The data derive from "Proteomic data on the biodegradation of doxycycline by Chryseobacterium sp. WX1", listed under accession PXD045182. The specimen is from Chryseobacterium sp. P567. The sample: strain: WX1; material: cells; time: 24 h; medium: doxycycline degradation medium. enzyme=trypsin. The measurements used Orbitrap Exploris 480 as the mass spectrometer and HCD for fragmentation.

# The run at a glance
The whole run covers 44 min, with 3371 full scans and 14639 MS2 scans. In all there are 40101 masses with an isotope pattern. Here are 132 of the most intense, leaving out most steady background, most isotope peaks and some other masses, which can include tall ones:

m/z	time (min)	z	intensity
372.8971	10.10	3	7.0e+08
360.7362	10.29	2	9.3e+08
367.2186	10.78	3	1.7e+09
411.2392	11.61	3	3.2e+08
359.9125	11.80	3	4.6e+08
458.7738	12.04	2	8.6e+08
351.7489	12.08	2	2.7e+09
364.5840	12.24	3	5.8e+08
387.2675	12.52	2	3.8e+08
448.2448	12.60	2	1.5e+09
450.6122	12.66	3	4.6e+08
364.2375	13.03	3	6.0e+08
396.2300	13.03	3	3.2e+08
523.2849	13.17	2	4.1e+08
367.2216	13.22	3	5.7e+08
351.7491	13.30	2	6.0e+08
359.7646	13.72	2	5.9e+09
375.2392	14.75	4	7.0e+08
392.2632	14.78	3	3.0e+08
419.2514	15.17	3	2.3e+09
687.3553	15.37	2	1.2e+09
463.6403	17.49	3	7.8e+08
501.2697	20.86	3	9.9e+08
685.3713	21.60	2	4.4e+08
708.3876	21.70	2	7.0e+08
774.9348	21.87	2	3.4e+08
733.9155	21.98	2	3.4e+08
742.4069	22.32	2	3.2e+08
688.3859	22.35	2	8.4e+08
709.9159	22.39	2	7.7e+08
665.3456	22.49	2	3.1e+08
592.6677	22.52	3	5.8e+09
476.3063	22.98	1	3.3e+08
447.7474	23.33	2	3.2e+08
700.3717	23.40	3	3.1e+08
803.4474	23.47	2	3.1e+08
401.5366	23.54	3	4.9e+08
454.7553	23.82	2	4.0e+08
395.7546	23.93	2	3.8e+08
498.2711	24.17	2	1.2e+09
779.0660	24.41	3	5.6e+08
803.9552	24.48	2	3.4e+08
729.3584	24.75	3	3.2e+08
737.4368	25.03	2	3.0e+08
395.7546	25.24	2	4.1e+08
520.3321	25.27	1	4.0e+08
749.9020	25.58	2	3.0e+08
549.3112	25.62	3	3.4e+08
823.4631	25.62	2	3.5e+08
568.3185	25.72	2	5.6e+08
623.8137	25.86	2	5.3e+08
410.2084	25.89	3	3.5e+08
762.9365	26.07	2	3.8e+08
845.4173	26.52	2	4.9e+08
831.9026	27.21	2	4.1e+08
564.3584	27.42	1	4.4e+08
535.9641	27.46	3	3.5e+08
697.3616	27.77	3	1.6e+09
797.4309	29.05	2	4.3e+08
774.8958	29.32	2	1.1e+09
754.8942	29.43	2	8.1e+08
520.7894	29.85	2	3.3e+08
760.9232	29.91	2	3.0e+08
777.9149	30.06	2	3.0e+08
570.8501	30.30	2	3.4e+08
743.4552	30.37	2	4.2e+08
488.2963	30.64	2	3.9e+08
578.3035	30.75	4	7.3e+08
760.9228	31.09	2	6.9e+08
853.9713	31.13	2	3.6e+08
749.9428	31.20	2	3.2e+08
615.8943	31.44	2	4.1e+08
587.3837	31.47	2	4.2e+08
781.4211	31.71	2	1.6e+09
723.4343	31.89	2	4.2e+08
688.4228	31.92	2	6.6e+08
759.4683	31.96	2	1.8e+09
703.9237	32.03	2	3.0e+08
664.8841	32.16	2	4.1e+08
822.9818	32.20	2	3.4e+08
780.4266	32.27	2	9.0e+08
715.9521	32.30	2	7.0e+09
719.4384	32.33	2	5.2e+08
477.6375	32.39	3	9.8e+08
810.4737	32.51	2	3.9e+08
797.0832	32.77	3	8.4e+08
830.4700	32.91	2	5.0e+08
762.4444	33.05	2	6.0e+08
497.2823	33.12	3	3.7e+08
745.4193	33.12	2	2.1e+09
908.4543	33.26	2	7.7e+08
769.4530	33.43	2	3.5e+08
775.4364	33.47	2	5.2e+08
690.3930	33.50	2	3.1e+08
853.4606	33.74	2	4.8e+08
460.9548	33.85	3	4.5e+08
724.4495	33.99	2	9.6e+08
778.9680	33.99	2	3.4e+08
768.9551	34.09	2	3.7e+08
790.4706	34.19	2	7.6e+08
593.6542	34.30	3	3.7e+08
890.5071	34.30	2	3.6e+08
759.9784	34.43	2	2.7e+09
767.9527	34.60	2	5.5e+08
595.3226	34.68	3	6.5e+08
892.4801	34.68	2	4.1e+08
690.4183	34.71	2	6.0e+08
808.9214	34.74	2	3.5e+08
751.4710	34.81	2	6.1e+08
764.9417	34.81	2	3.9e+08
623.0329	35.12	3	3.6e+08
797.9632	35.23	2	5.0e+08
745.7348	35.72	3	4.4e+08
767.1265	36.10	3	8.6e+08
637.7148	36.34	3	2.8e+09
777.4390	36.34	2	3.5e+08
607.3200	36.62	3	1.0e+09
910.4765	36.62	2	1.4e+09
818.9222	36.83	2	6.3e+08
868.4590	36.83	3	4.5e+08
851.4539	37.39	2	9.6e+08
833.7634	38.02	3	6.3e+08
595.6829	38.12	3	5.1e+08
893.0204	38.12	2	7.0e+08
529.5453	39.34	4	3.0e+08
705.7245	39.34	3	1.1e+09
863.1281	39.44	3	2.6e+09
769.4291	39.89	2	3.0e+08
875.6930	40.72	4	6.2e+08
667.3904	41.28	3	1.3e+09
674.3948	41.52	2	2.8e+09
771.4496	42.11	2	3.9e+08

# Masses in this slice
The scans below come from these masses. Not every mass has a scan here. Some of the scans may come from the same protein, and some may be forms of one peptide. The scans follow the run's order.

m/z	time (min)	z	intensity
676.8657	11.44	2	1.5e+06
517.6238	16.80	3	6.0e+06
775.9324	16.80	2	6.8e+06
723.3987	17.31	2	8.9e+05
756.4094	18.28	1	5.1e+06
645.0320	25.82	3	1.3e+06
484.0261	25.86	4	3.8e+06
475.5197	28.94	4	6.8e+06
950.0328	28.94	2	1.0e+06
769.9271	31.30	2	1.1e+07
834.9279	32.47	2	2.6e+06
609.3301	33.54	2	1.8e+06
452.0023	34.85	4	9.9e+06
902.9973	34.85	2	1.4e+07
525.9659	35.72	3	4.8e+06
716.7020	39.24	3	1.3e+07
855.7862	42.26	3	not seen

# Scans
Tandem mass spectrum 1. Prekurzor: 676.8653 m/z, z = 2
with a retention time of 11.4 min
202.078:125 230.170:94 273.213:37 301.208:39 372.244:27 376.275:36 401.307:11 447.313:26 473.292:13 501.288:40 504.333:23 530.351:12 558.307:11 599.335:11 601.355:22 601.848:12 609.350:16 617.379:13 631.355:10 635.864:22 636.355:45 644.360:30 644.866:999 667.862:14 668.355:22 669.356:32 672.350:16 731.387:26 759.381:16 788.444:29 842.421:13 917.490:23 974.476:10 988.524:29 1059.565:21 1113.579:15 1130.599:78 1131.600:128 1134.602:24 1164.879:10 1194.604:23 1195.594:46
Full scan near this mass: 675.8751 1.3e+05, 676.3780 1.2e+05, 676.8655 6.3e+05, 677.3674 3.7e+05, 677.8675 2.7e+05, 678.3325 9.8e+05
Assignment: (tmt)-AAEGNSM(ox)AK(tmt), probability 0.90
Identified fragments: {"230.170": "cleaved tag", "273.213": "a1", "301.208": "b1", "372.244": "b2", "376.275": "y1", "447.313": "y2", "473.292": "a3", "501.288": "b3", "530.351": "y3-CH4SO", "558.307": "b4", "617.379": "y4-CH4SO", "644.360": "a5", "644.866": "precursor-CH4SO^2", "667.862": "precursor-H2O^2", "668.355": "precursor-NH3^2", "672.350": "b5", "731.387": "a6", "759.381": "b6", "788.444": "y6-CH4SO", "842.421": "b7-CH4SO", "917.490": "y7-CH4SO", "988.524": "y8-CH4SO"}

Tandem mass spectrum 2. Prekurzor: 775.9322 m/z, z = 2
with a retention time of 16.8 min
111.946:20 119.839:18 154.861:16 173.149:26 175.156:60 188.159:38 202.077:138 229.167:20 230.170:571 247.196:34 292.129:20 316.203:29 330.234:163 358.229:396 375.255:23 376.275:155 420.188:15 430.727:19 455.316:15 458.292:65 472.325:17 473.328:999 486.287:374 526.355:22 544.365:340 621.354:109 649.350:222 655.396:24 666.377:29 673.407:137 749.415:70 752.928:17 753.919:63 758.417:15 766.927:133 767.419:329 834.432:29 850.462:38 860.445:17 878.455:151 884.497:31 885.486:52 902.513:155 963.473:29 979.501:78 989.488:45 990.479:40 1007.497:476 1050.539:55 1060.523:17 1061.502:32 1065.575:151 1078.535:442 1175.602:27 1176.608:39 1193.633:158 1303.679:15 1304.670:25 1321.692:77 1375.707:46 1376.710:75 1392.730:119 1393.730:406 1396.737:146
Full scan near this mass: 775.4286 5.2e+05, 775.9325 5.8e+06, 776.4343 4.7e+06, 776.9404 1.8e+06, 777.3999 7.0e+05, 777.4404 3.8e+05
Assignment: (tmt)-QQYQTEAPK(tmt), probability 0.99
Identified fragments: {"230.170": "cleaved tag", "292.129": "internal-QY", "330.234": "a1", "358.229": "b1", "376.275": "y1", "420.188": "internal-QYQ", "455.316": "y2-H2O", "458.292": "a2", "473.328": "y2", "486.287": "b2", "526.355": "y3-H2O", "544.365": "y3", "621.354": "a3", "649.350": "b3", "655.396": "y4-H2O", "673.407": "y4", "766.927": "precursor-H2O^2", "767.419": "precursor-NH3^2", "850.462": "a5", "860.445": "b5-H2O", "878.455": "b5", "884.497": "y6-H2O", "885.486": "y6-NH3", "902.513": "y6", "979.501": "a6", "989.488": "b6-H2O", "990.479": "b6-NH3", "1007.497": "b6", "1050.539": "a7", "1060.523": "b7-H2O", "1061.502": "b7-NH3", "1065.575": "y7", "1078.535": "b7", "1176.608": "y8-NH3", "1193.633": "y8"}

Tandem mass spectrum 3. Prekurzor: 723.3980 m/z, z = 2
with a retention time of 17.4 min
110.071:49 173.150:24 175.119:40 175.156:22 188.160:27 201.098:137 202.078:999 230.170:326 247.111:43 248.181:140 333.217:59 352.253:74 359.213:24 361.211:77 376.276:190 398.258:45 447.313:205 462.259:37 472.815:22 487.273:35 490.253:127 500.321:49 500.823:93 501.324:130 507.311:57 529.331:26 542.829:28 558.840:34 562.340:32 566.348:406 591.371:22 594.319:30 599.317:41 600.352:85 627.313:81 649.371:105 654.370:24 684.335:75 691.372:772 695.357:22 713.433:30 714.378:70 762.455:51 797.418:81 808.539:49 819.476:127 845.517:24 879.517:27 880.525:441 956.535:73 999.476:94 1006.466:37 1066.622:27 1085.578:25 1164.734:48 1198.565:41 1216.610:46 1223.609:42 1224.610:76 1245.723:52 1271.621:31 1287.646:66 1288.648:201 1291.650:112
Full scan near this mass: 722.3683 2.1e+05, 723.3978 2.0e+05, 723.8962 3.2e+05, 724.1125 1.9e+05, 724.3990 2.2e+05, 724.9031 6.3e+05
Assignment: (tmt)-MEHGISDAK(tmt), probability 0.99
Identified fragments: {"110.071": "imm. H", "230.170": "cleaved tag", "333.217": "a1", "361.211": "b1", "376.276": "y1", "447.313": "y2", "462.259": "a2", "490.253": "b2", "562.340": "y3", "599.317": "a3", "627.313": "b3", "649.371": "y4", "684.335": "b4", "762.455": "y5", "797.418": "b5", "819.476": "y6", "956.535": "y7", "999.476": "b7", "1085.578": "y8"}

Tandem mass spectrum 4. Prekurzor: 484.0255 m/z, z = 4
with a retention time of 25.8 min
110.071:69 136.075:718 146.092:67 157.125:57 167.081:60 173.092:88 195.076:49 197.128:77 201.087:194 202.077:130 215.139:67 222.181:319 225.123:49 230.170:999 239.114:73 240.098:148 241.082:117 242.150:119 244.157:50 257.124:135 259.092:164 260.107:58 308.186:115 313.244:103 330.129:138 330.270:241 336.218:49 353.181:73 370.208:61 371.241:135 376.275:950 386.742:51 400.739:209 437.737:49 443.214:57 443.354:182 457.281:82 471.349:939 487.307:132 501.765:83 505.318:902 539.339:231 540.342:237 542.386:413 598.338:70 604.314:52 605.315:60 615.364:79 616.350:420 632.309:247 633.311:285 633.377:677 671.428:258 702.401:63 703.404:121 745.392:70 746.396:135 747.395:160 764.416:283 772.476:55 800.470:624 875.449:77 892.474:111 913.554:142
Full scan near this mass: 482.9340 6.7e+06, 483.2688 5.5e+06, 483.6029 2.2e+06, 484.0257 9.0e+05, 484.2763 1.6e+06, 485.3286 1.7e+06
Assignment: K(tmt)LAEEIQQMQEK(tmt), probability 0.95
Identified fragments: {"173.092": "internal-AE-CO", "201.087": "internal-AE", "230.170": "cleaved tag", "241.082": "internal-EE-H2O", "242.150": "internal-IQ", "244.157": "y2-H2O^2", "257.124": "internal-QQ", "259.092": "internal-EE", "260.107": "internal-QM", "308.186": "y3-H2O^2", "330.129": "internal-AEE", "330.270": "a1", "336.218": "b4^2", "370.208": "internal-IQQ", "376.275": "y1", "400.739": "b5^2", "437.737": "y5-H2O^2", "443.214": "internal-LAEE", "443.354": "a2", "457.281": "b6^2", "471.349": "b2", "487.307": "y2-H2O", "501.765": "y6-H2O^2", "505.318": "y2", "542.386": "b3", "615.364": "y3-H2O", "616.350": "y3-NH3", "633.377": "y3", "671.428": "b4", "747.395": "y4-NH3", "764.416": "y4", "772.476": "a5", "800.470": "b5", "875.449": "y5-NH3", "892.474": "y5", "913.554": "b6"}

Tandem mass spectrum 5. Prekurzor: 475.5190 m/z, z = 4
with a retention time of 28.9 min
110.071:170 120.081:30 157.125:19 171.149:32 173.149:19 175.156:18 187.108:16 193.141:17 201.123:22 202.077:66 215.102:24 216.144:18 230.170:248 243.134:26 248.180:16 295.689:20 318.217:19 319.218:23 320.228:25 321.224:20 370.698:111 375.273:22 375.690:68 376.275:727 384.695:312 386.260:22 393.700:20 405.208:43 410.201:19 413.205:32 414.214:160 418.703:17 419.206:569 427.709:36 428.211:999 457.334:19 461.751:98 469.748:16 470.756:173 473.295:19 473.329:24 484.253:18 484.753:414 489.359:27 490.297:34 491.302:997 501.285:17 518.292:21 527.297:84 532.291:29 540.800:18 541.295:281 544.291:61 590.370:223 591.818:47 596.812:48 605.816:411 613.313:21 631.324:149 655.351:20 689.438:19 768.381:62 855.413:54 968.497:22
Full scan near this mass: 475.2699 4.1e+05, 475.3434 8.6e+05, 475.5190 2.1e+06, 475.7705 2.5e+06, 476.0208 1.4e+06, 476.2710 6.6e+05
Assignment: (tmt)-ANESHSIIEVVDK(tmt), probability 0.99
Identified fragments: {"110.071": "imm. H", "187.108": "internal-VD-CO", "201.123": "internal-SI", "215.102": "internal-VD", "230.170": "cleaved tag", "243.134": "internal-IE", "295.689": "y3^2", "375.690": "b5-H2O^2", "376.275": "y1", "384.695": "b5^2", "419.206": "b6-H2O^2", "428.211": "b6^2", "473.295": "y2-H2O", "484.753": "b7^2", "491.302": "y2", "532.291": "b8-H2O^2", "541.295": "b8^2", "544.291": "b3", "590.370": "y3", "596.812": "b9-H2O^2", "605.816": "b9^2", "613.313": "b4-H2O", "631.324": "b4", "655.351": "b10^2", "689.438": "y4", "768.381": "b5", "855.413": "b6", "968.497": "b7"}

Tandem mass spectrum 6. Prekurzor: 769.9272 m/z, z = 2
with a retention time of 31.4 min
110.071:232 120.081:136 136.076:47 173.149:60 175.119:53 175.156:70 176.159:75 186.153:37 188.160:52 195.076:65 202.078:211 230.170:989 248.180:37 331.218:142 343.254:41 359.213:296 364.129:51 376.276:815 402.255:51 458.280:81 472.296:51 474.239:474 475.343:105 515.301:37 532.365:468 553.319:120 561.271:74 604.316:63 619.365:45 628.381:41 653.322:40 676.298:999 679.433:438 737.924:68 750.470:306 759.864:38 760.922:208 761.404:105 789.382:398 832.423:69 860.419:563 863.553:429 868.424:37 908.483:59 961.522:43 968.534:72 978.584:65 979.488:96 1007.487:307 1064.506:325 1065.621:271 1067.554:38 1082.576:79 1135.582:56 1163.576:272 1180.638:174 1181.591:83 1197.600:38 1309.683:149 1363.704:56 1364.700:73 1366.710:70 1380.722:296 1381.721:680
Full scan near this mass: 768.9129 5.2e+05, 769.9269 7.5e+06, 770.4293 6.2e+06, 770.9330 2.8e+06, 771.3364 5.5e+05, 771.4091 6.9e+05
Assignment: (tmt)-EDSDLAFGVK(tmt), probability 0.99
Identified fragments: {"120.081": "imm. F", "230.170": "cleaved tag", "331.218": "a1", "359.213": "b1", "376.276": "y1", "474.239": "b2", "475.343": "y2", "532.365": "y3", "561.271": "b3", "676.298": "b4", "679.433": "y4", "750.470": "y5", "760.922": "precursor-H2O^2", "789.382": "b5", "832.423": "a6", "860.419": "b6", "863.553": "y6", "978.584": "y7", "979.488": "a7", "1007.487": "b7", "1064.506": "b8", "1065.621": "y8", "1135.582": "a9", "1163.576": "b9", "1180.638": "y9"}

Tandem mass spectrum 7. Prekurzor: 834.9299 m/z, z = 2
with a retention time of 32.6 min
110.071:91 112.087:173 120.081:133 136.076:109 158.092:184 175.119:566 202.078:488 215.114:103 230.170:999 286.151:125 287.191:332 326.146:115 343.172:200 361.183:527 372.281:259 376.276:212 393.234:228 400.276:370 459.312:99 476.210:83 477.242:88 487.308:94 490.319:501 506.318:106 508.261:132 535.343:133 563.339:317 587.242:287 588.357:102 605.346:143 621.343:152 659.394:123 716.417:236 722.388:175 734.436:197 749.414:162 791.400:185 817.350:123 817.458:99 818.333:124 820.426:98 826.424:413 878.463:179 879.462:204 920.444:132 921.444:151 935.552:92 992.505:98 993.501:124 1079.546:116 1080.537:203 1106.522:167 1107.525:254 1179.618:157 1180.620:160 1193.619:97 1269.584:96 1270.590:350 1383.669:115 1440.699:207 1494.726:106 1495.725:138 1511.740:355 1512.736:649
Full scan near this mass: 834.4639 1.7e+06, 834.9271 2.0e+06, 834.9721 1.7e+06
Assignment: (tmt)-GLYWENSLSSAGR, probability 0.99
Identified fragments: {"112.087": "imm. R-NH3", "136.076": "imm. Y", "158.092": "y1-NH3", "175.119": "y1", "215.114": "y2-NH3", "230.170": "cleaved tag", "286.151": "y3-NH3", "287.191": "b1", "372.281": "a2", "400.276": "b2", "477.242": "y5", "535.343": "a3", "563.339": "b3", "749.414": "b4", "791.400": "y8", "826.424": "precursor-NH3^2", "878.463": "b5", "920.444": "y9", "921.444": "y9 13C", "992.505": "b6", "1106.522": "y10", "1269.584": "y11"}

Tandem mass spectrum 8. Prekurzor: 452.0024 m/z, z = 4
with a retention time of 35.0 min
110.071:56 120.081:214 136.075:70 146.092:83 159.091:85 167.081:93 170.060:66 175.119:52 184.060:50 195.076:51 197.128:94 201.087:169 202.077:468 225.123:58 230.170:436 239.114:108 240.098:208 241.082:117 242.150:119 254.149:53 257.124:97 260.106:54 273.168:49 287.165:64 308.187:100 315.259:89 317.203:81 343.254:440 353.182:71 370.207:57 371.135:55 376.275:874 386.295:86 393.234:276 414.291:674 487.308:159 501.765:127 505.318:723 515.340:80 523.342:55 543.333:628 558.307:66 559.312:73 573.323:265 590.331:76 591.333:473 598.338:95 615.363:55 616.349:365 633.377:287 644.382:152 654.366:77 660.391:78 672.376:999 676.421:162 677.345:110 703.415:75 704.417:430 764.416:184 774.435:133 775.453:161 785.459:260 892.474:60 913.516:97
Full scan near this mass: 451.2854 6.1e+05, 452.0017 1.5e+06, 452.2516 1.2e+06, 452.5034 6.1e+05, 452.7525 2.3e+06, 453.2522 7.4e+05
Relative to scan 4, the neutral mass is about 128.09 Da lighter. Shared peaks include that scan's y1, y2, y3, y4 and y5. Shifted by that mass: that scan's b2 to 343.254 (b1 here), b3 to 414.291 (b2 here), b4 to 543.333 (b3 here), b5 to 672.376 (b4 here), b6 to 785.459 (b5 here).
Assignment: (tmt)-LAEEIQQMQEK(tmt), probability 0.99
Identified fragments: {"201.087": "internal-AE", "230.170": "cleaved tag", "242.150": "internal-IQ", "257.124": "internal-QQ", "260.106": "internal-QM", "308.187": "y3-H2O^2", "315.259": "a1", "343.254": "b1", "370.207": "internal-IQQ", "376.275": "y1", "386.295": "a2", "414.291": "b2", "487.308": "y2-H2O", "501.765": "y6-H2O^2", "505.318": "y2", "515.340": "a3", "543.333": "b3", "558.307": "y7-H2O^2", "615.363": "y3-H2O", "616.349": "y3-NH3", "633.377": "y3", "644.382": "a4", "654.366": "b4-H2O", "672.376": "b4", "764.416": "y4", "785.459": "b5", "892.474": "y5", "913.516": "b6"}

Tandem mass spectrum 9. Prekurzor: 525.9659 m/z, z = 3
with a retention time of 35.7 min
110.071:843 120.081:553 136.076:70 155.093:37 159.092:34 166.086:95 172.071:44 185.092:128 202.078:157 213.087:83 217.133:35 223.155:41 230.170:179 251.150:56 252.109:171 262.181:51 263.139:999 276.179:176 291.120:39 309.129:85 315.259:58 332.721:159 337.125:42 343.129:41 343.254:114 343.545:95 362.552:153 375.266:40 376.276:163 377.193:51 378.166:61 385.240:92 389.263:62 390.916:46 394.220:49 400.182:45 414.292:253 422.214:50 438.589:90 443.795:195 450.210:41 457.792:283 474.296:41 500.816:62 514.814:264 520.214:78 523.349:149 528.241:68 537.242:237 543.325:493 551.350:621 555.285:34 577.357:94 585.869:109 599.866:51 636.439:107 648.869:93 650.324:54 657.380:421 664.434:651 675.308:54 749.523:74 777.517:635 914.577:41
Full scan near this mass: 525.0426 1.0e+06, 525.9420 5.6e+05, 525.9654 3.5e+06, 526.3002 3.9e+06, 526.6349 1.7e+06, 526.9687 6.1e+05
Assignment: (tmt)-IAHLIHNGIDPF, probability 0.99
Identified fragments: {"110.071": "imm. H", "120.081": "imm. F", "166.086": "y1", "172.071": "internal-NG", "185.092": "internal-DP-CO", "213.087": "internal-DP", "223.155": "internal-HL-CO", "230.170": "cleaved tag", "251.150": "internal-HL", "252.109": "internal-HN", "263.139": "y2", "276.179": "b3^2", "309.129": "internal-HNG", "315.259": "a1", "332.721": "b4^2", "343.254": "b1", "378.166": "y3", "389.263": "b5^2", "400.182": "internal-NGID", "414.292": "b2", "422.214": "internal-IHNG", "457.792": "b6^2", "514.814": "b7^2", "543.325": "b8^2", "551.350": "b3", "599.866": "b9^2", "636.439": "a4", "648.869": "b10-NH3^2", "657.380": "b10^2", "664.434": "b4", "749.523": "a5", "777.517": "b5", "914.577": "b6"}

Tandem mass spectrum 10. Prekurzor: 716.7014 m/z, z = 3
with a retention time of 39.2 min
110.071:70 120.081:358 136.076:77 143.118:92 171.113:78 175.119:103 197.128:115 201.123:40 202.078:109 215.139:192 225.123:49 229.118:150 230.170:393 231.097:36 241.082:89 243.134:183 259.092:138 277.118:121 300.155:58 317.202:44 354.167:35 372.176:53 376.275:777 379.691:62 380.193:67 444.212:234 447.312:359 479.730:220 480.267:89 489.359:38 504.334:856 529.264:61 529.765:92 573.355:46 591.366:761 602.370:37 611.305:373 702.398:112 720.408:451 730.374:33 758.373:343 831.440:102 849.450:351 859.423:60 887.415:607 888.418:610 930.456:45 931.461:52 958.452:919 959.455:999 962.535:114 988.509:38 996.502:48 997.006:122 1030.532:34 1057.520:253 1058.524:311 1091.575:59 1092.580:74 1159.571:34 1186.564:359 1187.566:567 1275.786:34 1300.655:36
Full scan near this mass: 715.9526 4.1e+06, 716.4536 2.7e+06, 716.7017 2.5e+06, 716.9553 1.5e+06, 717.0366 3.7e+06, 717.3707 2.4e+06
Assignment: (tmt)-AYM(ox)FEAVEIEESGAK(tmt), probability 0.99
Identified fragments: {"120.081": "imm. F", "136.076": "imm. Y", "143.118": "internal-AV-CO", "171.113": "internal-AV", "201.123": "internal-VE-CO", "215.139": "internal-EI-CO", "225.123": "internal-EI-H2O", "229.118": "internal-VE", "230.170": "cleaved tag", "231.097": "internal-EE-CO", "241.082": "internal-EE-H2O", "243.134": "internal-EI", "259.092": "internal-EE", "277.118": "internal-FE", "300.155": "internal-EAV", "354.167": "internal-EIE-H2O", "372.176": "internal-EIE", "376.275": "y1", "447.312": "y2", "504.334": "y3", "573.355": "y4-H2O", "591.366": "y4", "611.305": "b3", "702.398": "y5-H2O", "720.408": "y5", "730.374": "a4", "758.373": "b4", "831.440": "y6-H2O", "849.450": "y6", "859.423": "a5", "887.415": "b5", "888.418": "b5 13C", "930.456": "a6", "931.461": "a6 13C", "958.452": "b6", "959.455": "b6 13C", "962.535": "y7", "1057.520": "b7", "1058.524": "b7 13C", "1091.575": "y8", "1092.580": "y8 13C", "1186.564": "b8"}

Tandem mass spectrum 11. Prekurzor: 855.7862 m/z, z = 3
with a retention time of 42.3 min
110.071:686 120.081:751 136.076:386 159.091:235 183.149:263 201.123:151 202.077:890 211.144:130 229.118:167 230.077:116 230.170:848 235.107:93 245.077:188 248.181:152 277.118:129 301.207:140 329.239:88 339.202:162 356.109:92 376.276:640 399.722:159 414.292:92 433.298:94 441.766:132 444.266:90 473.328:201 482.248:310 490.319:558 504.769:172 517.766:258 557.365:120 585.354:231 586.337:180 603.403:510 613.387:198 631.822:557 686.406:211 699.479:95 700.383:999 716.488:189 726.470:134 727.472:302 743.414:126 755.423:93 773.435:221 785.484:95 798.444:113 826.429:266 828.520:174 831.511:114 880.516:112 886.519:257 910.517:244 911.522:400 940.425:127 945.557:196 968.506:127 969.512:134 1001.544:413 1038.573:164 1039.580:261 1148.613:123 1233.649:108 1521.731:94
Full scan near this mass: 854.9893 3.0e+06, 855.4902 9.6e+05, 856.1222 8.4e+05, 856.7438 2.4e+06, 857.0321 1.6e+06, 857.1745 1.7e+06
Assignment: (tmt)-QNITSIDFEEDVNDIINK(tmt), probability 0.99
Identified fragments: {"120.081": "imm. F", "230.170": "cleaved tag", "376.276": "y1", "490.319": "y2", "557.365": "a3", "585.354": "b3", "603.403": "y3", "686.406": "b4", "716.488": "y4", "755.423": "b5-H2O", "773.435": "b5", "831.511": "y5", "886.519": "b6", "945.557": "y6", "1001.544": "b7", "1148.613": "b8", "1521.731": "b11"}

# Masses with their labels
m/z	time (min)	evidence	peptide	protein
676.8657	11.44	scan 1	(tmt)-AAEGNSM(ox)AK(tmt)	HlyC/CorC family transporter (A0A411DIB7)
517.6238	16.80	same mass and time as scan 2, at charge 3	(tmt)-QQYQTEAPK(tmt)	OmpH family outer membrane protein (A0A411DNX3)
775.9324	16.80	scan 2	(tmt)-QQYQTEAPK(tmt)	OmpH family outer membrane protein (A0A411DNX3)
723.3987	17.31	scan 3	(tmt)-MEHGISDAK(tmt)	Efflux RND transporter permease subunit (A0A411DTR5)
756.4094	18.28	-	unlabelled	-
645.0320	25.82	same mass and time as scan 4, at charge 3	K(tmt)LAEEIQQMQEK(tmt)	OmpH family outer membrane protein (A0A411DNX3)
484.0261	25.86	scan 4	K(tmt)LAEEIQQMQEK(tmt)	OmpH family outer membrane protein (A0A411DNX3)
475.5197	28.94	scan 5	(tmt)-ANESHSIIEVVDK(tmt)	ABC transporter permease (A0AAD0YTQ0)
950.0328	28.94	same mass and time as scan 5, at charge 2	(tmt)-ANESHSIIEVVDK(tmt)	ABC transporter permease (A0AAD0YTQ0)
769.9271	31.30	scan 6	(tmt)-EDSDLAFGVK(tmt)	ABC transporter permease (A0AAD0YTQ0)
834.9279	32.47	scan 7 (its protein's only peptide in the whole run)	(tmt)-GLYWENSLSSAGR	Glycosyltransferase (A0A411DLF1) (rests on one peptide)
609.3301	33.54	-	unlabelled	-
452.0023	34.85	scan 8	(tmt)-LAEEIQQMQEK(tmt)	OmpH family outer membrane protein (A0A411DNX3)
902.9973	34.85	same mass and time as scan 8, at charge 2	(tmt)-LAEEIQQMQEK(tmt)	OmpH family outer membrane protein (A0A411DNX3)
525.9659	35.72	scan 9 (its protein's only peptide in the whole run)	(tmt)-IAHLIHNGIDPF	DNA 3'-5' helicase (A0A411DQ55) (rests on one peptide)
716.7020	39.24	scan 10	(tmt)-AYM(ox)FEAVEIEESGAK(tmt)	YdhG-like domain-containing protein (A0A411DLA0)
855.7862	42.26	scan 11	(tmt)-QNITSIDFEEDVNDIINK(tmt)	HlyC/CorC family transporter (A0A411DIB7)

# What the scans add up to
- Scans 1 and 11: 2 peptides of HlyC/CorC family transporter (EU348_02550, A0A411DIB7, Chryseobacterium indologenes). These scans cover residues 40-48 and 227-244 of its 452 residues.
- Scans 2, 4 and 8: 3 peptides of OmpH family outer membrane protein (EU348_12730, A0A411DNX3, Chryseobacterium indologenes). These scans cover residues 70-78 and 93-104 of its 167 residues.
- Scans 5 and 6: 2 peptides of ABC transporter permease (EG352_10210, A0AAD0YTQ0, Chryseobacterium indologenes). These scans cover residues 45-57 and 174-183 of its 436 residues.